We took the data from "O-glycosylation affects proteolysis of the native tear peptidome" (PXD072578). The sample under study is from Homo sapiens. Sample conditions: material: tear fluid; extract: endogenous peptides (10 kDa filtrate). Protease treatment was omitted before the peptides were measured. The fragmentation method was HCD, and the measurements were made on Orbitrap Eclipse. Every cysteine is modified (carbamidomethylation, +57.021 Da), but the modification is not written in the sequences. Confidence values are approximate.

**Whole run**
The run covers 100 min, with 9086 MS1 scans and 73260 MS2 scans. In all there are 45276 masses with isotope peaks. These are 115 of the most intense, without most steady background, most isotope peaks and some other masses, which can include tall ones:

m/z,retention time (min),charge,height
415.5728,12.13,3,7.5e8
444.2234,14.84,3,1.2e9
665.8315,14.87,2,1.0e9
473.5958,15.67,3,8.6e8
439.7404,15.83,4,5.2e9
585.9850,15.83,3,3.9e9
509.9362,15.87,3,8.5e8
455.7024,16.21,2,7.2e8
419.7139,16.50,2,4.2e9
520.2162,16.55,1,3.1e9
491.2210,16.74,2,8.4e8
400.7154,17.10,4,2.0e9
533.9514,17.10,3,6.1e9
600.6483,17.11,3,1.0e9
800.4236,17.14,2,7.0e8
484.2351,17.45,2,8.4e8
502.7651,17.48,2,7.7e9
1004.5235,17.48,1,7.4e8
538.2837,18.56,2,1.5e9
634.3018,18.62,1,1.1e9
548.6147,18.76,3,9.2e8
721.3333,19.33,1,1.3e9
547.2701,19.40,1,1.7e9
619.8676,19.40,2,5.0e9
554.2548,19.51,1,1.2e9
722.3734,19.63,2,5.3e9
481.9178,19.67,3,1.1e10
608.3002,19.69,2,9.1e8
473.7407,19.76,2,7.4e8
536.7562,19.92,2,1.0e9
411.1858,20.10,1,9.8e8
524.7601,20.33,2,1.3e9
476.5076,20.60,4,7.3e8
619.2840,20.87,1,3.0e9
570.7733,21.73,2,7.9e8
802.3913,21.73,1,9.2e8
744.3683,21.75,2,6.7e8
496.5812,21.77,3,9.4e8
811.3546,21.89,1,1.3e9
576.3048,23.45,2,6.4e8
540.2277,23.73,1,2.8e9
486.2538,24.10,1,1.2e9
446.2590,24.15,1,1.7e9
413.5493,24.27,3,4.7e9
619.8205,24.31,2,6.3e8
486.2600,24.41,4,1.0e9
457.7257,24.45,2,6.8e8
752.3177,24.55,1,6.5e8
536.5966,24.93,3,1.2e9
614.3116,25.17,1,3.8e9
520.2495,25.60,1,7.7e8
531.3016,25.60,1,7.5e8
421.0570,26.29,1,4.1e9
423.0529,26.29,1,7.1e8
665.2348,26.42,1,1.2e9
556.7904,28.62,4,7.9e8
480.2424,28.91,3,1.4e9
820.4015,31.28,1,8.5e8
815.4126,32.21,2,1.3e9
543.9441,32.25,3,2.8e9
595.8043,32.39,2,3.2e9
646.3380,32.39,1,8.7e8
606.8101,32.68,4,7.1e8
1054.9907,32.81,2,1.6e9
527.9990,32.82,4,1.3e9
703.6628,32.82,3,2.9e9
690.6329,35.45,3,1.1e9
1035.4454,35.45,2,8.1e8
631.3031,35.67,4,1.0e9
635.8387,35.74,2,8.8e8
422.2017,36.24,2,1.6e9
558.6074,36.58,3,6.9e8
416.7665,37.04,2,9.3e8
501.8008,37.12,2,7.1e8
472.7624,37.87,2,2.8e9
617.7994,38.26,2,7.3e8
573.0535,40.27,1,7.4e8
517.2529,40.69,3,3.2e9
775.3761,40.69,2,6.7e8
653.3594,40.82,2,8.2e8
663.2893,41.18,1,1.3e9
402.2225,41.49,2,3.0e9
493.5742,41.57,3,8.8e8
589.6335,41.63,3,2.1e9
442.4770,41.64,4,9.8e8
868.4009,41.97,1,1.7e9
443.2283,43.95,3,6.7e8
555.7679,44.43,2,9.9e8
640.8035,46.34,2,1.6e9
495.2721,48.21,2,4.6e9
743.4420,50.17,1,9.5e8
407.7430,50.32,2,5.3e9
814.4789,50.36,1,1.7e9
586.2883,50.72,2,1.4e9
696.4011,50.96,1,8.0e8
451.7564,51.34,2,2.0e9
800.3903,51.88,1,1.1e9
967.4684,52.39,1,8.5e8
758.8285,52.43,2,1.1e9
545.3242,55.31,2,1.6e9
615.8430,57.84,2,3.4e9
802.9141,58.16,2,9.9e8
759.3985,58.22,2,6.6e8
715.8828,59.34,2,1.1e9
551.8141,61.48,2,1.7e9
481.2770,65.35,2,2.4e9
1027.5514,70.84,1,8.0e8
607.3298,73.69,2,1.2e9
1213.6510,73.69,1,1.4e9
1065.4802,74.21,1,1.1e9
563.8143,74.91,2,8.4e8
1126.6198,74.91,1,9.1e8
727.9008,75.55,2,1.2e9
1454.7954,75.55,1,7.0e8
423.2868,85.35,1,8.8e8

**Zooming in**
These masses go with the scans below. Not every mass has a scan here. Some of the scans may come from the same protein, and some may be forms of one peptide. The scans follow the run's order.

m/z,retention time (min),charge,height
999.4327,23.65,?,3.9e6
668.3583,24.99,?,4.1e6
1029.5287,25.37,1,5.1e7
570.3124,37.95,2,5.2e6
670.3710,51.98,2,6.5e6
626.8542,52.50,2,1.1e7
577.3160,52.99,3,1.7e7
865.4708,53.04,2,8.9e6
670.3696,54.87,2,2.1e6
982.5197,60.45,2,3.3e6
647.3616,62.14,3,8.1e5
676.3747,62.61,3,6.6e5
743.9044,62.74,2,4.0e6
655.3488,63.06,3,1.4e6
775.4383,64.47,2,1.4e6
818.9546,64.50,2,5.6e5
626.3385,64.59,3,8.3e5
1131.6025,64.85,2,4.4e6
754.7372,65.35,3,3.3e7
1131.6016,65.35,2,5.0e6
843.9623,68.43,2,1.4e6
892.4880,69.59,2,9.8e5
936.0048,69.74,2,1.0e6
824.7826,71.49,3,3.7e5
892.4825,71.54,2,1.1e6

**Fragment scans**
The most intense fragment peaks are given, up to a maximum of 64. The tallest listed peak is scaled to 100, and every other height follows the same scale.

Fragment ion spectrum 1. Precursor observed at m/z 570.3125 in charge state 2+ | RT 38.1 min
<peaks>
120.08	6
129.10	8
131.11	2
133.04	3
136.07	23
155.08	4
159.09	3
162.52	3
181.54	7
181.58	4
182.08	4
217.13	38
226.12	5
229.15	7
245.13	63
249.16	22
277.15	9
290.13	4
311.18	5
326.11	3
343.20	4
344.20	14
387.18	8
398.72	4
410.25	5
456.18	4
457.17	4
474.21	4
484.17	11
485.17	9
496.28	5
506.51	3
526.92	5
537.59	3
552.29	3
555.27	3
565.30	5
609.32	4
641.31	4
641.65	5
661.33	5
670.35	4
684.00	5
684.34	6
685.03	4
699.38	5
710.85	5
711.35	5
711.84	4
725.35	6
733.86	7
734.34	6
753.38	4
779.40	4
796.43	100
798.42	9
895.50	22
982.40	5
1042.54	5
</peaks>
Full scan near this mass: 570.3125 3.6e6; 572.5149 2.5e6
Identified fragments:
387.18  y_4
699.38  y_7 +GRV
796.43  y_8 +P
398.72  y_8^2
895.50  y_9 +V
245.13  b_2 +PF
344.20  b_3 +V
779.40  y_8-NH3
217.13  a_2
155.08  int(PG)
311.18  int(PGR)
410.25  int(VPGR)
120.08  immonium F
Match: PFVPGRVPPSS
P(correct): 80%

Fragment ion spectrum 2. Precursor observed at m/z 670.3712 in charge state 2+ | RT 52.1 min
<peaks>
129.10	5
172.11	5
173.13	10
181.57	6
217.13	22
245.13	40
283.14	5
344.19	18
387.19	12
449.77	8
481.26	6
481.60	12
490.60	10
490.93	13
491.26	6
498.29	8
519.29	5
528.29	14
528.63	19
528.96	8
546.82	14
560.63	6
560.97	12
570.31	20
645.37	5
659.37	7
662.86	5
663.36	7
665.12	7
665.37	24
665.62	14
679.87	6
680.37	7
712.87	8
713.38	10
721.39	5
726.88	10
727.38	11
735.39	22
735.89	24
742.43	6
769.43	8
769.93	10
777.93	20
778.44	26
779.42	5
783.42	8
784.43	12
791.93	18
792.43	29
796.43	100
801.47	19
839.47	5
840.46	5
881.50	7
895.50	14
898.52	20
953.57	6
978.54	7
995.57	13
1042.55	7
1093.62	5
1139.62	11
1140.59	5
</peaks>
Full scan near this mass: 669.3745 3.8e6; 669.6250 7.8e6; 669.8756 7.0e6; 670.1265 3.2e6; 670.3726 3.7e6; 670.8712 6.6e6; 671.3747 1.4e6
Identified fragments:
387.19  y_4
796.43  y_8
895.50  y_9 +V
1042.55  y_10 +F
1139.62  y_11 +P
570.31  y_11^2
953.57  b_9
778.44  y_8-H2O
680.37  b_7-H2O
173.13  a_2
344.19  int(PFV)
Match: SLPFVPGRVPPSS
P(correct): 90%

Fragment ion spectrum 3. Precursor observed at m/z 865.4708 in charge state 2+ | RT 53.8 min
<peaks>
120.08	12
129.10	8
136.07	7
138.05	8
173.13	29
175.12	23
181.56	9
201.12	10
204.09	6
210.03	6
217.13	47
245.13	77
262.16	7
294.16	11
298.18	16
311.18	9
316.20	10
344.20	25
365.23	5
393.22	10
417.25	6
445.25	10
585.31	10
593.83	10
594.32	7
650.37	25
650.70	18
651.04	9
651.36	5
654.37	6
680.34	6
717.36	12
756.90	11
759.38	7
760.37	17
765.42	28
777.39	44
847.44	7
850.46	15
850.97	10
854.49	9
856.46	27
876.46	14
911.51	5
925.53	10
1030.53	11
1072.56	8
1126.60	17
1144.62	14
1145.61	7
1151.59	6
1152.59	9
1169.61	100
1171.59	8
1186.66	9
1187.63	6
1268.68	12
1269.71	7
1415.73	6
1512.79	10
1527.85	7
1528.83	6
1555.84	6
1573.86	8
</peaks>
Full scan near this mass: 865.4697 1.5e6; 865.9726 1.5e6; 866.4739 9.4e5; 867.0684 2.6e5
Identified fragments:
175.12  y_1 +R
262.16  y_2 +S
680.34  y_6
777.39  y_7 +P
876.46  y_8 +V
1186.66  y_11 +PGR
593.83  y_11^2
765.42  y_14^2 +PFV
201.12  b_2 +SL
298.18  b_3 +P
445.25  b_4 +F
854.49  b_8
1555.84  b_15
245.13  y_2-NH3
759.38  y_7-H2O
760.37  y_7-NH3
1072.56  y_10-NH3
1169.61  y_11-NH3
585.31  y_11-NH3^2
1268.68  y_12-NH3
1415.73  y_13-NH3
1512.79  y_14-NH3
756.90  y_14-NH3^2
173.13  a_2
417.25  a_4
1527.85  a_15
856.46  precursor-H2O^2
311.18  int(PGR)
344.20  int(PFV)
654.37  int(PFVPGR)
120.08  immonium F
Match: SLPFVPGRVPPSSFSR
P(correct): 99%

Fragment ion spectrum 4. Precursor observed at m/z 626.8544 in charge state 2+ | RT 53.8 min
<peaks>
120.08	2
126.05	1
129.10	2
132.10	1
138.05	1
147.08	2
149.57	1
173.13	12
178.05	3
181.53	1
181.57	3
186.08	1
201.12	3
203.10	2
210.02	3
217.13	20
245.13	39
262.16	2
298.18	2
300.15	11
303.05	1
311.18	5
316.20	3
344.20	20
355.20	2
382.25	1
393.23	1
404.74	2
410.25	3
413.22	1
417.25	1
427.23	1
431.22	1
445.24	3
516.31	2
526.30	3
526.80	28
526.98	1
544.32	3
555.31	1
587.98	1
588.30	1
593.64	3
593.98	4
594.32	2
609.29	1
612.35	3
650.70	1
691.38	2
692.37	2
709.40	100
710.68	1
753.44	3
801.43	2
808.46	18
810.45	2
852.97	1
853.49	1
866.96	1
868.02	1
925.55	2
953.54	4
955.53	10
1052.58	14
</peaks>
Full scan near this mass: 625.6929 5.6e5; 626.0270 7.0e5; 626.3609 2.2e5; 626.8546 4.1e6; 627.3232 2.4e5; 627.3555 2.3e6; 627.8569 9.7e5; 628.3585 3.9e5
Compared with scan 2, this peptide measures about 87.03 Da lighter. Shifted by that mass: that scan's y_4 to 300.15 (y_3 here), y_8 to 709.40 (y_7 here), y_9 to 808.46 (y_8 here), y_10 to 955.53 (y_9 here), y_11 to 1052.58 (y_10 here).
Identified fragments:
203.10  y_2 +PS
300.15  y_3 +P
555.31  y_5 +RV
612.35  y_6 +G
709.40  y_7 +P
355.20  y_7^2
808.46  y_8 +V
404.74  y_8^2
955.53  y_9 +F
1052.58  y_10 +P
526.80  y_10^2
201.12  b_2 +SL
298.18  b_3 +P
445.24  b_4 +F
544.32  b_5 +V
953.54  b_9
691.38  y_7-H2O
692.37  y_7-NH3
427.23  b_4-H2O
526.30  b_5-H2O
173.13  a_2
516.31  a_5
217.13  int(PF-CO)
245.13  int(PF)
311.18  int(PGR)
344.20  int(PFV)
120.08  immonium F
Match: SLPFVPGRVPPS
P(correct): 99%

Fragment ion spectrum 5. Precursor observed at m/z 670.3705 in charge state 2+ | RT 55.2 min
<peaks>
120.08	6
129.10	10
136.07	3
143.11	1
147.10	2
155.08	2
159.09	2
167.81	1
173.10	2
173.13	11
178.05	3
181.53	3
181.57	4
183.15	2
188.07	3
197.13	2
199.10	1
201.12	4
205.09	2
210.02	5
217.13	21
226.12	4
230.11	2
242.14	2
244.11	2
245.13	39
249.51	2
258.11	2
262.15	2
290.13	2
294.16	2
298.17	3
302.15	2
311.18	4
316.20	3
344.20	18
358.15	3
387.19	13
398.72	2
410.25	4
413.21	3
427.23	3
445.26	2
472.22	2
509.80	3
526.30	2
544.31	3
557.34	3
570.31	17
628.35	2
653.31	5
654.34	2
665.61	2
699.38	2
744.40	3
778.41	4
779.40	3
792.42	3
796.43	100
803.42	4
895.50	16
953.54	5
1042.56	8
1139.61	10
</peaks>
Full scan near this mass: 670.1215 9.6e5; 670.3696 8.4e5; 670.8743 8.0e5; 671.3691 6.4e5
Same precursor as scan 2, but 3 min later. Shared peaks include that scan's y_4, y_8, y_9, y_10, y_11 and y_11^2.
Identified fragments:
290.13  y_3 +PSS
387.19  y_4 +P
699.38  y_7 +GRV
796.43  y_8 +P
398.72  y_8^2
895.50  y_9 +V
1042.56  y_10 +F
1139.61  y_11 +P
570.31  y_11^2
201.12  b_2 +SL
298.17  b_3 +P
544.31  b_5 +FV
953.54  b_9
778.41  y_8-H2O
779.40  y_8-NH3
427.23  b_4-H2O
526.30  b_5-H2O
173.13  a_2
155.08  int(PG)
197.13  int(VP)
217.13  int(PF-CO)
245.13  int(PF)
311.18  int(PGR)
344.20  int(PFV)
410.25  int(VPGR)
120.08  immonium F
Match: SLPFVPGRVPPSS
P(correct): 99%

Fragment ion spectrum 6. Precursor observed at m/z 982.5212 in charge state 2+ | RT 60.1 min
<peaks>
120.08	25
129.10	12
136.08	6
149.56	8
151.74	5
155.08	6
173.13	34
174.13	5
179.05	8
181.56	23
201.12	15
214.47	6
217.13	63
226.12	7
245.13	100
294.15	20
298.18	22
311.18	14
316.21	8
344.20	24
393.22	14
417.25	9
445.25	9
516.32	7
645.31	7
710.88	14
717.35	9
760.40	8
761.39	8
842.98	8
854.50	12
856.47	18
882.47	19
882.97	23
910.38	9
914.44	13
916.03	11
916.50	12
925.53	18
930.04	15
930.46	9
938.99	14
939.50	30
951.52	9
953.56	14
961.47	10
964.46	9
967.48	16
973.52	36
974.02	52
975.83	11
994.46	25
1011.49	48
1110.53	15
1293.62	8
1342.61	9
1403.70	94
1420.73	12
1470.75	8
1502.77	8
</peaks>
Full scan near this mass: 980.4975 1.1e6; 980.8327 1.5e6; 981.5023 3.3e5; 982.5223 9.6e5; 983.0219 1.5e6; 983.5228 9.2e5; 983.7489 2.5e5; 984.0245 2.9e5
Relative to scan 3, this peptide measures about 234.10 Da heavier. Recurring here: that scan's b_2, b_3, b_4 and b_8. Shifted by that mass, divided by the ion's charge: that scan's y_6 to 914.44 (y_8 here), y_7 to 1011.49 (y_9 here), y_11 to 1420.73 (y_13 here), y_11^2 to 710.88 (y_13^2 here), y_14^2 to 882.47 (y_16^2 here).
Identified fragments:
914.44  y_8
1011.49  y_9 +P
1420.73  y_13
710.88  y_13^2
760.40  y_14^2 +V
882.47  y_16^2 +PF
938.99  y_17^2 +L
201.12  b_2 +SL
298.18  b_3 +P
445.25  b_4 +F
854.50  b_8
953.56  b_9 +V
856.47  b_16^2
994.46  y_9-NH3
1403.70  y_13-NH3
1502.77  y_14-NH3
173.13  a_2
417.25  a_4
973.52  precursor-H2O^2
974.02  precursor-NH3^2
217.13  int(PF-CO)
245.13  int(PF)
311.18  int(PGR)
344.20  int(PFV)
120.08  immonium F
882.97  y_16^2 M+1
Match: SLPFVPGRVPPSSFSRFS
P(correct): 99%

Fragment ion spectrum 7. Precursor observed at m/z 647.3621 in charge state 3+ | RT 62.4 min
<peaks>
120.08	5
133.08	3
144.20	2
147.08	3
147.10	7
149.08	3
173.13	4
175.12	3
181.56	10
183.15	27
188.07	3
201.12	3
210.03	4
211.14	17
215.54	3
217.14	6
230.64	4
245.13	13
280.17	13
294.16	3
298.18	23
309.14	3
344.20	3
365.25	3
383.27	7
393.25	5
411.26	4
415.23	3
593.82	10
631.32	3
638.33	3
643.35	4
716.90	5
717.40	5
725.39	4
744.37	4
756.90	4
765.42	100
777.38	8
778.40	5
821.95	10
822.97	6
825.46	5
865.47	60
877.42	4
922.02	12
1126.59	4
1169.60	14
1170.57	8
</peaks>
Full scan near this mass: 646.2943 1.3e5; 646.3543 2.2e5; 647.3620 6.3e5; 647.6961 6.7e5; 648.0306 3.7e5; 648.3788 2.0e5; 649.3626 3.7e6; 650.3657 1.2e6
Against scan 3, this peptide measures about 210.14 Da heavier. Shared peaks include that scan's y_1, y_7, y_11^2 and y_14^2. Shifted by that mass: that scan's b_2 to 411.26 (b_4 here).
Identified fragments:
175.12  y_1 +R
777.38  y_7
593.82  y_11^2
643.35  y_12^2 +V
716.90  y_13^2 +F
765.42  y_14^2 +P
821.95  y_15^2 +L
865.47  y_16^2 +S
922.02  y_17^2 +L
211.14  b_2 +PL
298.18  b_3 +S
411.26  b_4 +L
245.13  y_2-NH3
1169.60  y_11-NH3
756.90  y_14-NH3^2
280.17  b_3-H2O
393.25  b_4-H2O
183.15  a_2
383.27  a_4
173.13  int(LS-CO)
201.12  int(LS)
120.08  immonium F
717.40  y_13^2 M+1
Match: PLSLPFVPGRVPPSSFSR
P(correct): 99%

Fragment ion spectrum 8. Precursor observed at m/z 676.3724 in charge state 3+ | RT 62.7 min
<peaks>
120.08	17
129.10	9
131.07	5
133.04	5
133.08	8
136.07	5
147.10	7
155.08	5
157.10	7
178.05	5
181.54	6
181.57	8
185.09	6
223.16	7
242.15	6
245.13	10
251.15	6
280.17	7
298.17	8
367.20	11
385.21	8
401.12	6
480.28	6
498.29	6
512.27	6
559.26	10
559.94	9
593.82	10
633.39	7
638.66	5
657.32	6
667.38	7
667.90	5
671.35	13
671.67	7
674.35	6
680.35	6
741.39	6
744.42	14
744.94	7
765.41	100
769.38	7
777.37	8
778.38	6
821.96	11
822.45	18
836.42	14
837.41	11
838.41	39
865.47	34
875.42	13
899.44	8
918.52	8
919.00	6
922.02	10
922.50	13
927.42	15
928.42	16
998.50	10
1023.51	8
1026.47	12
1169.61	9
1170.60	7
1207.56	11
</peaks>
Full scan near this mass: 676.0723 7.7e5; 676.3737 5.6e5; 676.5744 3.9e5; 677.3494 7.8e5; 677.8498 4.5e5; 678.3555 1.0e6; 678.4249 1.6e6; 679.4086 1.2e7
Against scan 7, the neutral mass is about 87.03 Da heavier. Recurring here: that scan's y_11^2, y_14^2, y_15^2, y_16^2 and y_17^2. Shifted by that mass: that scan's b_2 to 298.17 (b_3 here), b_3 to 385.21 (b_4 here), b_4 to 498.29 (b_5 here).
Identified fragments:
680.35  y_6
593.82  y_11^2
765.41  y_14^2 +PFV
821.96  y_15^2 +L
865.47  y_16^2 +S
922.02  y_17^2 +L
185.09  b_2 +SP
298.17  b_3 +L
385.21  b_4 +S
498.29  b_5 +L
245.13  y_2-NH3
1169.61  y_11-NH3
280.17  b_3-H2O
367.20  b_4-H2O
480.28  b_5-H2O
157.10  a_2
120.08  immonium F
Match: SPLSLPFVPGRVPPSSFSR
P(correct): 90%

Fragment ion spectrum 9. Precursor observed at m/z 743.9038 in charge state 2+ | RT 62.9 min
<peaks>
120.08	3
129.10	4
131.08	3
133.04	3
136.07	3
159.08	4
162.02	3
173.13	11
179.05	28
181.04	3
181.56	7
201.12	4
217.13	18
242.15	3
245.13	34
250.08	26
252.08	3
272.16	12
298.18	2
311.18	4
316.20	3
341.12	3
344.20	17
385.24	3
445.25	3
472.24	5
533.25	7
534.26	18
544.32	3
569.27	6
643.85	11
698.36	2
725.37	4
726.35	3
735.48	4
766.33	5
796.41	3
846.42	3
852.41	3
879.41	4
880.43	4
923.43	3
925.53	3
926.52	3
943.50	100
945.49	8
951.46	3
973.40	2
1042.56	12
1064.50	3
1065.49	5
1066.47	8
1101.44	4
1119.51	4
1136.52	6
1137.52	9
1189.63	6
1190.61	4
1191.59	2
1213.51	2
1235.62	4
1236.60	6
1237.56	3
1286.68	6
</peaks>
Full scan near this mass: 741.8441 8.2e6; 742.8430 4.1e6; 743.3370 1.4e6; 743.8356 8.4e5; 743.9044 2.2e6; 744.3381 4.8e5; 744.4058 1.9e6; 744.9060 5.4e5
Compared with scan 2, this peptide measures about 147.07 Da heavier. Shifted by that mass: that scan's y_4 to 534.26 (y_5 here), y_8 to 943.50 (y_9 here), y_9 to 1042.56 (y_10 here), y_10 to 1189.63 (y_11 here), y_11 to 1286.68 (y_12 here).
Identified fragments:
534.26  y_5
943.50  y_9
1042.56  y_10 +V
1189.63  y_11 +F
1286.68  y_12 +P
643.85  y_12^2
201.12  b_2 +SL
298.18  b_3 +P
445.25  b_4 +F
544.32  b_5 +V
173.13  a_2
311.18  int(PGR)
344.20  int(PFV)
120.08  immonium F
Match: SLPFVPGRVPPSSF
P(correct): 90%

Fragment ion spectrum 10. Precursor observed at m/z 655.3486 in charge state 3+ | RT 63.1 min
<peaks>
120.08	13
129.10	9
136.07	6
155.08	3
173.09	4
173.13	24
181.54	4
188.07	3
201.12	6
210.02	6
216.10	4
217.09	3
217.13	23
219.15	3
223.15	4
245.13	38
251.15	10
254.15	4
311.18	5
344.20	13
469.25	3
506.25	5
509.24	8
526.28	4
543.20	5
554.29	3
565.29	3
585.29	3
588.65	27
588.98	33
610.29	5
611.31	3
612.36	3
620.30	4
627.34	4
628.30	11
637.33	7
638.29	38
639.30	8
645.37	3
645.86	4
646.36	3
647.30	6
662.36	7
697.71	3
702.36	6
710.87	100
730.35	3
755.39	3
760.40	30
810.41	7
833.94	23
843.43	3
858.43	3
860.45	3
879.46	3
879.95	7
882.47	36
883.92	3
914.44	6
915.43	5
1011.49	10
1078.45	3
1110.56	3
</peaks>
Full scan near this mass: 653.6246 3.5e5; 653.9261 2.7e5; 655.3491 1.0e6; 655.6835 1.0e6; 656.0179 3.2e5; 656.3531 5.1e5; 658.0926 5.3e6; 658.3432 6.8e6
The same neutral mass as scan 6, in a different charge state, but 3 min later. The peaks in common include that scan's b_2, y_8, y_9, y_13^2, y_14^2 and y_16^2.
Identified fragments:
730.35  y_6
914.44  y_8 +PS
1011.49  y_9 +P
506.25  y_9^2
1110.56  y_10 +V
710.87  y_13^2 +PGR
760.40  y_14^2 +V
833.94  y_15^2 +F
882.47  y_16^2 +P
588.65  y_16^3
201.12  b_2 +SL
702.36  y_13-NH3^2
173.13  a_2
155.08  int(PG)
217.13  int(PF-CO)
245.13  int(PF)
254.15  int(VPG)
311.18  int(PGR)
344.20  int(PFV)
120.08  immonium F
588.98  y_16^3 M+1
Match: SLPFVPGRVPPSSFSRFS
P(correct): 90%

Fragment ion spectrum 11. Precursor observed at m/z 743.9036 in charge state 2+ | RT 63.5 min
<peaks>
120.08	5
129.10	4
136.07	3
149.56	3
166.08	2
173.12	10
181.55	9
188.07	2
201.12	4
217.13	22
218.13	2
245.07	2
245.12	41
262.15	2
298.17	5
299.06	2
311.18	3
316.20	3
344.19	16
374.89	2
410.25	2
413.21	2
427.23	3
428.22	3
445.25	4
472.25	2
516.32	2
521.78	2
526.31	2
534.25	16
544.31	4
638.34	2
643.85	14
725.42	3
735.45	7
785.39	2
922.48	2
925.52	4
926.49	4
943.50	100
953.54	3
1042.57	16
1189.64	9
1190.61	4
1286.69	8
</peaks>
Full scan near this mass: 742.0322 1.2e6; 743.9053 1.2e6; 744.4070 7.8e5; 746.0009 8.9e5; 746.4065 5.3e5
The same precursor as scan 9. Recurring here: that scan's b_4, b_5, y_5, y_9, y_10, y_11, y_12 and y_12^2.
Identified fragments:
166.08  y_1 +F
534.25  y_5
943.50  y_9
472.25  y_9^2
1042.57  y_10 +V
521.78  y_10^2
1189.64  y_11 +F
1286.69  y_12 +P
643.85  y_12^2
201.12  b_2 +SL
298.17  b_3 +P
445.25  b_4 +F
544.31  b_5 +V
953.54  b_9
427.23  b_4-H2O
526.31  b_5-H2O
173.12  a_2
245.12  int(PF)
311.18  int(PGR)
344.19  int(PFV)
410.25  int(VPGR)
Match: SLPFVPGRVPPSSF
P(correct): 90%

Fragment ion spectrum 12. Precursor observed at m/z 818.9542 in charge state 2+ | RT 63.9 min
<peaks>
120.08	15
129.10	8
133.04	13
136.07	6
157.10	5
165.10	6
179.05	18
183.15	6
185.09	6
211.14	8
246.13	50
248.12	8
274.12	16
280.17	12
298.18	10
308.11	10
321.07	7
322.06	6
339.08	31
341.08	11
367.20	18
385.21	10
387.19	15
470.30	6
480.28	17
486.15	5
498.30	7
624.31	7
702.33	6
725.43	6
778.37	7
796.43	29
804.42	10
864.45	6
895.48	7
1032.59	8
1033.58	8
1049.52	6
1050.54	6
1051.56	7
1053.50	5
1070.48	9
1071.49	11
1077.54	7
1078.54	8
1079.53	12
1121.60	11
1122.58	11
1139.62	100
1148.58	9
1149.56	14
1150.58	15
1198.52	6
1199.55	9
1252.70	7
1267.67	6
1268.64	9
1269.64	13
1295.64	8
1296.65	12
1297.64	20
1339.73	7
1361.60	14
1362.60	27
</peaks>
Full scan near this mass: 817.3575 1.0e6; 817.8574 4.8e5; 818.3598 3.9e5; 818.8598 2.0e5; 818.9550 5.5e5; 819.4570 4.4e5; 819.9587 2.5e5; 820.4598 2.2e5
Against scan 2, this peptide measures about 297.17 Da heavier. Recurring here: scan 2's y_4, y_8 and y_11. Moved by the same mass: that scan's y_10 to 1339.73 (y_13 here).
Identified fragments:
387.19  y_4
796.43  y_8
1139.62  y_11 +PFV
1252.70  y_12 +L
1339.73  y_13 +S
185.09  b_2 +SP
298.18  b_3 +L
385.21  b_4 +S
498.30  b_5 +L
1121.60  y_11-H2O
1122.58  y_11-NH3
280.17  b_3-H2O
367.20  b_4-H2O
480.28  b_5-H2O
157.10  a_2
470.30  a_5
120.08  immonium F
Match: SPLSLPFVPGRVPPSS
P(correct): 90%
Likely also present: CIYQGRLWAFCC, 2+, precursor 817.36. Ions: y_1 179.05, b_2 274.12, y_2 339.08, y_3 486.15, b_6 778.37, b_8 1077.54, b_10 1295.64

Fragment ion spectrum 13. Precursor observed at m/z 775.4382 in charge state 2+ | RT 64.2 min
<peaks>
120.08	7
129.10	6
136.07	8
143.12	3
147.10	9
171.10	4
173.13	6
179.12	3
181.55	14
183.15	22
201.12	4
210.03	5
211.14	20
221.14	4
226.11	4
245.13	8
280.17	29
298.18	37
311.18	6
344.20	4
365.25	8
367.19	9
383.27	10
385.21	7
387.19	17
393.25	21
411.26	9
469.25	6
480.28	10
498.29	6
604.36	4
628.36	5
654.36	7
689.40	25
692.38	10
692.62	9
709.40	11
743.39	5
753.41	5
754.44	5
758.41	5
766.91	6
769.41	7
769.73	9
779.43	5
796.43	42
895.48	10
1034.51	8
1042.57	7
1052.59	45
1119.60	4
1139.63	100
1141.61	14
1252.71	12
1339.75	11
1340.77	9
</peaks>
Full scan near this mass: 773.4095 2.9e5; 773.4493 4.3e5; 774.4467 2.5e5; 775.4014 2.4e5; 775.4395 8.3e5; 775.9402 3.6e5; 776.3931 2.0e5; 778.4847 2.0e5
Against scan 12, the neutral mass is about 87.03 Da lighter. Shared peaks include scan 12's y_4, y_8, y_11, y_12 and y_13. Shifted by that mass: that scan's b_3 to 211.14 (b_2 here), b_4 to 298.18 (b_3 here), b_5 to 411.26 (b_4 here).
Identified fragments:
387.19  y_4
796.43  y_8
895.48  y_9 +V
1042.57  y_10 +F
1139.63  y_11 +P
1252.71  y_12 +L
1339.75  y_13 +S
211.14  b_2 +PL
298.18  b_3 +S
411.26  b_4 +L
754.44  b_7 +PFV
280.17  b_3-H2O
393.25  b_4-H2O
1340.77  b_13-NH3
183.15  a_2
383.27  a_4
173.13  int(LS-CO)
201.12  int(LS)
245.13  int(PF)
311.18  int(PGR)
344.20  int(PFV)
604.36  int(PGRVPP)
120.08  immonium F
Match: PLSLPFVPGRVPPSS
P(correct): 99%

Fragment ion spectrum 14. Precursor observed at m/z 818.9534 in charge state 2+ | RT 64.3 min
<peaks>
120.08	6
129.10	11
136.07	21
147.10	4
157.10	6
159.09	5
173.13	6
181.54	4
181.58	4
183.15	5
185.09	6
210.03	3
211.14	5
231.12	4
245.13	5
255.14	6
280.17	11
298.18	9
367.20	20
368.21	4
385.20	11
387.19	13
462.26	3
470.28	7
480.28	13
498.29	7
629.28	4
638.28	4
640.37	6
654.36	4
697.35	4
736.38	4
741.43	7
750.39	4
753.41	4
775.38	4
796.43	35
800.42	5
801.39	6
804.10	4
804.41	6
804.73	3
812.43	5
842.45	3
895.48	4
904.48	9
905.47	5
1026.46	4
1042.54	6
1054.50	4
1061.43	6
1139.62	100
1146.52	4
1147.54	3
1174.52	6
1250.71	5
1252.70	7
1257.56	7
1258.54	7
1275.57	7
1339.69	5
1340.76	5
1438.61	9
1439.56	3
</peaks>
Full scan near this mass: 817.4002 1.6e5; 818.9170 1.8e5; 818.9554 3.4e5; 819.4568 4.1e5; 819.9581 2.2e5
Same precursor as scan 12 and at about the same time. The peaks in common include that scan's b_2, b_3, b_4, b_5, y_4, y_8, y_11 and y_12.
Identified fragments:
387.19  y_4
796.43  y_8
895.48  y_9 +V
1139.62  y_11 +PF
1252.70  y_12 +L
185.09  b_2 +SP
298.18  b_3 +L
385.20  b_4 +S
498.29  b_5 +L
1250.71  b_12
280.17  b_3-H2O
367.20  b_4-H2O
480.28  b_5-H2O
157.10  a_2
183.15  int(PL-CO)
211.14  int(PL)
245.13  int(PF)
654.36  int(PFVPGR)
120.08  immonium F
Match: SPLSLPFVPGRVPPSS
P(correct): 90%

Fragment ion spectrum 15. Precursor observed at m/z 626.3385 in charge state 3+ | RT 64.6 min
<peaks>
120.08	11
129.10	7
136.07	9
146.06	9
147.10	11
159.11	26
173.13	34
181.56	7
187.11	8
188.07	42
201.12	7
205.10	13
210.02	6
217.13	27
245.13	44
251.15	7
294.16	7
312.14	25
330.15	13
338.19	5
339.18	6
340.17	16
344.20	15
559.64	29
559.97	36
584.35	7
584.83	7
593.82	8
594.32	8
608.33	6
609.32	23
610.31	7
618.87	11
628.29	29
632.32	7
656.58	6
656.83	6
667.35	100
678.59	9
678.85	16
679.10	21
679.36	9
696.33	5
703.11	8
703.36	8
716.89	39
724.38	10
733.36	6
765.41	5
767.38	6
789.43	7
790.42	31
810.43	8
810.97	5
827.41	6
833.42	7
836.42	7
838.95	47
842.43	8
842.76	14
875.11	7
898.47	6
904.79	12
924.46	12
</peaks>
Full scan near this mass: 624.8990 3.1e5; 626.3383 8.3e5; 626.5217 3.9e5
Against scan 10, the neutral mass is about 87.03 Da lighter. Recurring here: that scan's b_2. Shifted by that mass, divided by the ion's charge: scan 10's y_8 to 827.41 (y_7 here), y_9 to 924.46 (y_8 here), y_13^2 to 667.35 (y_12^2 here), y_14^2 to 716.89 (y_13^2 here), y_15^2 to 790.42 (y_14^2 here).
Identified fragments:
827.41  y_7
924.46  y_8 +P
667.35  y_12^2
716.89  y_13^2 +V
790.42  y_14^2 +F
838.95  y_15^2 +P
559.64  y_15^3
201.12  b_2 +SL
610.31  y_11-NH3^2
173.13  a_2
344.20  int(PFV)
120.08  immonium F
559.97  y_15^3 M+1
Match: SLPFVPGRVPPSSFSRF
P(correct): 90%

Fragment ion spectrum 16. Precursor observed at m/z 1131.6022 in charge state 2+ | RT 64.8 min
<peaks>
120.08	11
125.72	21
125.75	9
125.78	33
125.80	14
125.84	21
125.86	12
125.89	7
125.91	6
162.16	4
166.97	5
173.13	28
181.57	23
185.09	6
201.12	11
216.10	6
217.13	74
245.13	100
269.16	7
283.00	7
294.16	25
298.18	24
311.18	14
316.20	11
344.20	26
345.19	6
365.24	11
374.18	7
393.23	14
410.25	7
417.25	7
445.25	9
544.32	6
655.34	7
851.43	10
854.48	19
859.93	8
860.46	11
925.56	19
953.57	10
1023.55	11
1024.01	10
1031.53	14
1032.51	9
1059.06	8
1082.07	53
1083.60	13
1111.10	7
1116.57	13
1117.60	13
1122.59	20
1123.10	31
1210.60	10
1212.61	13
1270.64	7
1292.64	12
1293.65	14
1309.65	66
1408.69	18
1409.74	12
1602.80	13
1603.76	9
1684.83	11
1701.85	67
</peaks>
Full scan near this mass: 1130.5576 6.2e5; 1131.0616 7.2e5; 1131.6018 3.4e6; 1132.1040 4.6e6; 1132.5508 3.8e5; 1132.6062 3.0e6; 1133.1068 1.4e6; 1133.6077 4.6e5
Against scan 6, the neutral mass is about 298.16 Da heavier. Recurring here: that scan's b_2, b_3, b_4, b_8 and b_9. Moved by the same mass, divided by the ion's charge: that scan's y_8 to 1212.61 (y_11 here), y_9 to 1309.65 (y_12 here), y_16^2 to 1031.53 (y_19^2 here).
Identified fragments:
1212.61  y_11
1309.65  y_12 +P
655.34  y_12^2
1408.69  y_13 +V
1031.53  y_19^2
201.12  b_2 +SL
298.18  b_3 +P
445.25  b_4 +F
544.32  b_5 +V
854.48  b_8 +PGR
953.57  b_9 +V
1292.64  y_12-NH3
1701.85  y_16-NH3
851.43  y_16-NH3^2
173.13  a_2
417.25  a_4
925.56  a_9
1122.59  precursor-H2O^2
1123.10  precursor-NH3^2
311.18  int(PGR)
344.20  int(PFV)
120.08  immonium F
1293.65  y_12-NH3 M+1
Match: SLPFVPGRVPPSSFSRFSQAV
P(correct): 90%

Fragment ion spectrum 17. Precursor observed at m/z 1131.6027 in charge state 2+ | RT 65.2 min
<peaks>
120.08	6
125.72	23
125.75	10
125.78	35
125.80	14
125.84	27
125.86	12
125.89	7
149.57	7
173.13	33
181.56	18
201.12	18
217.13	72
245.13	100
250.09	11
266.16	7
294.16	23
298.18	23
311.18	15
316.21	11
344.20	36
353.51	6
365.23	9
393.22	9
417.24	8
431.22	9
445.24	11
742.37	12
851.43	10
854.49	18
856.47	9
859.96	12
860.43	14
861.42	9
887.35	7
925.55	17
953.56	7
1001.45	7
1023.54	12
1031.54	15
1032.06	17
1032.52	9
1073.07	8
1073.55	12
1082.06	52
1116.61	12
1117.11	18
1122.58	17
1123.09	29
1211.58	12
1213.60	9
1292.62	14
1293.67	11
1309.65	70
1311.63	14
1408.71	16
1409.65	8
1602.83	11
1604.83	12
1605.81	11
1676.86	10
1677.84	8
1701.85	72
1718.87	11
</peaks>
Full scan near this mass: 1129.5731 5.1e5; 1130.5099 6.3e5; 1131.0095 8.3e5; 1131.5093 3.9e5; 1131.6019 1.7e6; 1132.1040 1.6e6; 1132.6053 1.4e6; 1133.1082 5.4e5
Same precursor as scan 16 and at about the same time. The peaks in common include scan 16's b_2, b_3, b_4, b_8, b_9, y_12, y_13 and y_19^2.
Identified fragments:
1309.65  y_12
1408.71  y_13 +V
1718.87  y_16 +PGR
859.96  y_16^2
1031.54  y_19^2 +PFV
201.12  b_2 +SL
298.18  b_3 +P
445.24  b_4 +F
854.49  b_8
953.56  b_9 +V
856.47  b_16^2
1073.07  b_20^2
1292.62  y_12-NH3
1604.83  y_15-NH3
1701.85  y_16-NH3
851.43  y_16-NH3^2
173.13  a_2
1122.58  precursor-H2O^2
1123.09  precursor-NH3^2
311.18  int(PGR)
344.20  int(PFV)
120.08  immonium F
Match: SLPFVPGRVPPSSFSRFSQAV
P(correct): 90%

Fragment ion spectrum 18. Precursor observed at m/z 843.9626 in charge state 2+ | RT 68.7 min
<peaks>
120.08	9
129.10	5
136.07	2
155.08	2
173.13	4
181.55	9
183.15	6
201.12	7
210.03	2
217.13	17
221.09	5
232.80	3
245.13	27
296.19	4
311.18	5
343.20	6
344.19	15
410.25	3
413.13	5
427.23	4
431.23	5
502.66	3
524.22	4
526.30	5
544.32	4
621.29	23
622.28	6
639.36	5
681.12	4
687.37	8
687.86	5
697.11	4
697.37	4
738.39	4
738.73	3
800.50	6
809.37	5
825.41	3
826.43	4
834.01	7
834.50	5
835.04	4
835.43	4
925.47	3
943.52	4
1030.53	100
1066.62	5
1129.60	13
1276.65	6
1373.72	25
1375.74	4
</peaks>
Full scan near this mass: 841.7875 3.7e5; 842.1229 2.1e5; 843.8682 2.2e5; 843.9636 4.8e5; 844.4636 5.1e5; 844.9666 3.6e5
Identified fragments:
621.29  y_6
1030.53  y_10
1129.60  y_11 +V
1276.65  y_12 +F
1373.72  y_13 +P
687.37  y_13^2
201.12  b_2 +LS
1066.62  b_10
296.19  b_3-H2O
173.13  a_2
155.08  int(PG)
217.13  int(PF-CO)
245.13  int(PF)
311.18  int(PGR)
344.19  int(PFV)
120.08  immonium F
Match: LSLPFVPGRVPPSSFS
P(correct): 90%

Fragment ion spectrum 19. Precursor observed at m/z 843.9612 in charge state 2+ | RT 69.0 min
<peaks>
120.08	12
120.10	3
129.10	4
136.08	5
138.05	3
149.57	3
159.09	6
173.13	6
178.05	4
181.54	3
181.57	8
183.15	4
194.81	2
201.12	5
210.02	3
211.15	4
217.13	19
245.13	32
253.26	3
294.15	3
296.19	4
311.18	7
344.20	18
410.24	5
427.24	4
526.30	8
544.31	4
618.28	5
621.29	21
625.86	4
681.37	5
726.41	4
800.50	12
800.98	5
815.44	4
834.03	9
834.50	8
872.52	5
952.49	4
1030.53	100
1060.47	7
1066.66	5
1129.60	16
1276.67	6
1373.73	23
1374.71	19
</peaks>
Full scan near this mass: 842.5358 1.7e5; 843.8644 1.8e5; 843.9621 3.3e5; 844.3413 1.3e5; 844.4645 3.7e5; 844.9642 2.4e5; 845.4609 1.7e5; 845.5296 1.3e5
The same precursor as scan 18 and at about the same time. The peaks in common include that scan's b_2, y_6, y_10, y_11, y_12 and y_13.
Identified fragments:
621.29  y_6
1030.53  y_10
1129.60  y_11 +V
1276.67  y_12 +F
1373.73  y_13 +P
201.12  b_2 +LS
1066.66  b_10
296.19  b_3-H2O
173.13  a_2
183.15  int(LP-CO)
211.15  int(LP)
245.13  int(PF)
311.18  int(PGR)
344.20  int(PFV)
120.08  immonium F
Match: LSLPFVPGRVPPSSFS
P(correct): 90%

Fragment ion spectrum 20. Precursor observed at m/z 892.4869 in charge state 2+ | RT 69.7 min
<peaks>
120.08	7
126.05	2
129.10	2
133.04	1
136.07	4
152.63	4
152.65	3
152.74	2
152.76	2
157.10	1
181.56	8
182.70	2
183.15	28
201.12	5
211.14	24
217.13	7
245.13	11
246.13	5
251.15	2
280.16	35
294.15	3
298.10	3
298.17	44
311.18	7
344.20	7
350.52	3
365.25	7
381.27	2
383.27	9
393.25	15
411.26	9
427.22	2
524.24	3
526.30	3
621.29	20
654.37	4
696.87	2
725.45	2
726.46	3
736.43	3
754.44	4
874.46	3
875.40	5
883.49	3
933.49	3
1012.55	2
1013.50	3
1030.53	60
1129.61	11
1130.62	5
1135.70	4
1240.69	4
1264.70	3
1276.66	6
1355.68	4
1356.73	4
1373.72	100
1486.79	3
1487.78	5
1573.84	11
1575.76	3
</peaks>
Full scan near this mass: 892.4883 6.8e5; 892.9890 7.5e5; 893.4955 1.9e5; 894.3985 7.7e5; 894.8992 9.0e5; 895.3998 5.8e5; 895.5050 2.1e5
Against scan 18, this peptide measures about 97.05 Da heavier. Recurring here: that scan's y_6, y_10, y_11, y_12 and y_13. Moved by the same mass: scan 18's b_2 to 298.17 (b_3 here).
Identified fragments:
524.24  y_5
621.29  y_6 +P
933.49  y_9 +GRV
1030.53  y_10 +P
1129.61  y_11 +V
1276.66  y_12 +F
1373.72  y_13 +P
1486.79  y_14 +L
1573.84  y_15 +S
211.14  b_2 +PL
298.17  b_3 +S
411.26  b_4 +L
754.44  b_7 +PFV
1013.50  y_10-NH3
280.16  b_3-H2O
393.25  b_4-H2O
736.43  b_7-H2O
183.15  a_2
383.27  a_4
726.46  a_7
883.49  precursor-H2O^2
201.12  int(LS)
217.13  int(PF-CO)
245.13  int(PF)
311.18  int(PGR)
344.20  int(PFV)
654.37  int(PFVPGR)
120.08  immonium F
Match: PLSLPFVPGRVPPSSFS
P(correct): 99%

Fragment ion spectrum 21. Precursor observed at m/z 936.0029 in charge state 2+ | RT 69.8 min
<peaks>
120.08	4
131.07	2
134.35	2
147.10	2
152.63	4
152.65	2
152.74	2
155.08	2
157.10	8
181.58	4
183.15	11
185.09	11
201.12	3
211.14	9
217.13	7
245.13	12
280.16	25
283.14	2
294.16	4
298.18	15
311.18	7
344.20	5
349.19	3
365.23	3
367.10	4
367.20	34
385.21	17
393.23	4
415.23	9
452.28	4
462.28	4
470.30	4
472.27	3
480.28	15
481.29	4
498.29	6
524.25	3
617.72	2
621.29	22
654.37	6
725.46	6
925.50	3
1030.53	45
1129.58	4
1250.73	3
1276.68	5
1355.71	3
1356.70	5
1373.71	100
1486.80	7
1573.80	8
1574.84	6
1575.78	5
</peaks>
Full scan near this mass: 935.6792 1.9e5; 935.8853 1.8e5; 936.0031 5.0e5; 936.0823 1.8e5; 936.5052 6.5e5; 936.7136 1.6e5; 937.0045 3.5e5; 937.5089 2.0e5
Compared with scan 20, the neutral mass is about 87.03 Da heavier. Shared peaks include scan 20's y_6, y_10, y_11, y_12, y_13 and y_14. Shifted by that mass: scan 20's b_2 to 298.18 (b_3 here), b_3 to 385.21 (b_4 here), b_4 to 498.29 (b_5 here).
Identified fragments:
621.29  y_6
1030.53  y_10
1129.58  y_11 +V
1276.68  y_12 +F
1373.71  y_13 +P
1486.80  y_14 +L
185.09  b_2 +SP
298.18  b_3 +L
385.21  b_4 +S
498.29  b_5 +L
1250.73  b_12
1355.71  y_13-H2O
1356.70  y_13-NH3
280.16  b_3-H2O
367.20  b_4-H2O
480.28  b_5-H2O
157.10  a_2
470.30  a_5
155.08  int(PG)
183.15  int(PL-CO)
211.14  int(PL)
217.13  int(PF-CO)
245.13  int(PF)
311.18  int(PGR)
344.20  int(PFV)
654.37  int(PFVPGR)
120.08  immonium F
Match: SPLSLPFVPGRVPPSSFS
P(correct): 90%

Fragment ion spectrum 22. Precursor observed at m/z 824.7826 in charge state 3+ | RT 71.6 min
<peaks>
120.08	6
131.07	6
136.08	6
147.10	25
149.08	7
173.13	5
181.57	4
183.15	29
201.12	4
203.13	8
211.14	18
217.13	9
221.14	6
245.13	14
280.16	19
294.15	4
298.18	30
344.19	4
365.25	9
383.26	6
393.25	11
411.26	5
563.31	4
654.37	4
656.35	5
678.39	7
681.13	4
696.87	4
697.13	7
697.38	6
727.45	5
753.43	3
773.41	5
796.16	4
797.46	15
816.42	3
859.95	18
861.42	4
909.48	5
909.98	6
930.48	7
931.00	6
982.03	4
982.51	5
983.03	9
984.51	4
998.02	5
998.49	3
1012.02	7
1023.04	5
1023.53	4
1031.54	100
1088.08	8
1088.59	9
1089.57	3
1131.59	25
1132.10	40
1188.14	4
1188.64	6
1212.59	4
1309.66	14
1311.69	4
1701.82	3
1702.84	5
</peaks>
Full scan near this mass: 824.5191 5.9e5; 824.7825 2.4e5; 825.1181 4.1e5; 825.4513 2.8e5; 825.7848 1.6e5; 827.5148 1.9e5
Against scan 17, the neutral mass is about 210.14 Da heavier. Recurring here: scan 17's y_12, y_16^2 and y_19^2. Shifted by that mass: scan 17's b_2 to 411.26 (b_4 here).
Identified fragments:
1212.59  y_11
1309.66  y_12 +P
859.95  y_16^2
909.48  y_17^2 +V
983.03  y_18^2 +F
1031.54  y_19^2 +P
1088.08  y_20^2 +L
1131.59  y_21^2 +S
1188.14  y_22^2 +L
211.14  b_2 +PL
298.18  b_3 +S
411.26  b_4 +L
1023.04  y_19-NH3^2
280.16  b_3-H2O
393.25  b_4-H2O
183.15  a_2
383.26  a_4
173.13  int(LS-CO)
201.12  int(LS)
217.13  int(PF-CO)
245.13  int(PF)
344.19  int(PFV)
654.37  int(PFVPGR)
120.08  immonium F
909.98  y_17^2 M+1
1132.10  y_21^2 M+1
1188.64  y_22^2 M+1
Match: PLSLPFVPGRVPPSSFSRFSQAV
P(correct): 90%

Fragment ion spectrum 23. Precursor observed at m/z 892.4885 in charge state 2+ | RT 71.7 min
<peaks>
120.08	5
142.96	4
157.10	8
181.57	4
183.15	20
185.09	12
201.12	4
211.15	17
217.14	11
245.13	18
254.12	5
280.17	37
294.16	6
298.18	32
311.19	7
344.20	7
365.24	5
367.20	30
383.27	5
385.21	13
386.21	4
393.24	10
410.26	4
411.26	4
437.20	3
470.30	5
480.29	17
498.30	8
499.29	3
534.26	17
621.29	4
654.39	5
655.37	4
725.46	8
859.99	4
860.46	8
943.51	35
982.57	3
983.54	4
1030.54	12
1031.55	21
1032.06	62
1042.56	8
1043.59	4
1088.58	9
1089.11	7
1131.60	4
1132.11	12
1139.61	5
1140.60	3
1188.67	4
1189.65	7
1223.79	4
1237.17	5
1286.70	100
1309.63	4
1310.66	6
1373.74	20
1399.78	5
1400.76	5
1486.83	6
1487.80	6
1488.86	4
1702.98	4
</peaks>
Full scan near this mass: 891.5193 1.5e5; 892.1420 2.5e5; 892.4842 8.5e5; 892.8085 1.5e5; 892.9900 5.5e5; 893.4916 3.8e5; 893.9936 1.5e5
Compared with scan 21, this peptide measures about 87.03 Da lighter. The peaks in common include scan 21's b_2, b_3, b_4 and b_5. Moved by the same mass: scan 21's y_6 to 534.26 (y_5 here), y_10 to 943.51 (y_9 here), y_11 to 1042.56 (y_10 here), y_12 to 1189.65 (y_11 here), y_13 to 1286.70 (y_12 here).
Identified fragments:
437.20  y_4
534.26  y_5 +P
943.51  y_9
1042.56  y_10 +V
1189.65  y_11 +F
1286.70  y_12 +P
1399.78  y_13 +L
1486.83  y_14 +S
185.09  b_2 +SP
298.18  b_3 +L
385.21  b_4 +S
498.30  b_5 +L
280.17  b_3-H2O
367.20  b_4-H2O
480.29  b_5-H2O
157.10  a_2
470.30  a_5
183.15  int(PL-CO)
201.12  int(LS)
211.15  int(PL)
217.14  int(PF-CO)
245.13  int(PF)
311.19  int(PGR)
344.20  int(PFV)
410.26  int(VPGR)
120.08  immonium F
Match: SPLSLPFVPGRVPPSSF
P(correct): 99%

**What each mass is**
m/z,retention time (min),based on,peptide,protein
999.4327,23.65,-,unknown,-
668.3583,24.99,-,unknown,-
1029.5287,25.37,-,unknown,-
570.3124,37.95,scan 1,PFVPGRVPPSS (uncertain),"OPRPN, if the peptide is right"
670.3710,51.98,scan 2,SLPFVPGRVPPSS,OPRPN
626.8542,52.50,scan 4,SLPFVPGRVPPS,OPRPN
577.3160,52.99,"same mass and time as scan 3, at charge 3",SLPFVPGRVPPSSFSR,OPRPN
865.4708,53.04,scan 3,SLPFVPGRVPPSSFSR,OPRPN
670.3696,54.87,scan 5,SLPFVPGRVPPSS,OPRPN
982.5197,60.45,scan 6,SLPFVPGRVPPSSFSRFS,OPRPN
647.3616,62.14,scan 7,PLSLPFVPGRVPPSSFSR,OPRPN
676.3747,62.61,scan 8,SPLSLPFVPGRVPPSSFSR,OPRPN
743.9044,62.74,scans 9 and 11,SLPFVPGRVPPSSF,OPRPN
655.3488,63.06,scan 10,SLPFVPGRVPPSSFSRFS,OPRPN
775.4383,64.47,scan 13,PLSLPFVPGRVPPSS,OPRPN
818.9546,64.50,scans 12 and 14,SPLSLPFVPGRVPPSS,OPRPN
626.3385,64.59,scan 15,SLPFVPGRVPPSSFSRF,OPRPN
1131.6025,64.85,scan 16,SLPFVPGRVPPSSFSRFSQAV,OPRPN
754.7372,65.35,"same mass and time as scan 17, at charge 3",SLPFVPGRVPPSSFSRFSQAV,OPRPN
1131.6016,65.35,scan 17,SLPFVPGRVPPSSFSRFSQAV,OPRPN
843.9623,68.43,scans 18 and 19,LSLPFVPGRVPPSSFS,OPRPN
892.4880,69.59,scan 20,PLSLPFVPGRVPPSSFS,OPRPN
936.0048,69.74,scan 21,SPLSLPFVPGRVPPSSFS,OPRPN
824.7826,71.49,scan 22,PLSLPFVPGRVPPSSFSRFSQAV,OPRPN
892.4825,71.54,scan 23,SPLSLPFVPGRVPPSSF,OPRPN

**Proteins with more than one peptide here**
- Scans 2, 3, 4, 5, 6, 7, 8, 9, 10, 11, 12, 13, 14, 15, 16, 17, 18, 19, 20, 21, 22 and 23: 16 peptides of Opiorphin prepropeptide (OPRPN, Q99935). These scans cover residues 59-82 of its 248 residues. Scan 1 may belong here too.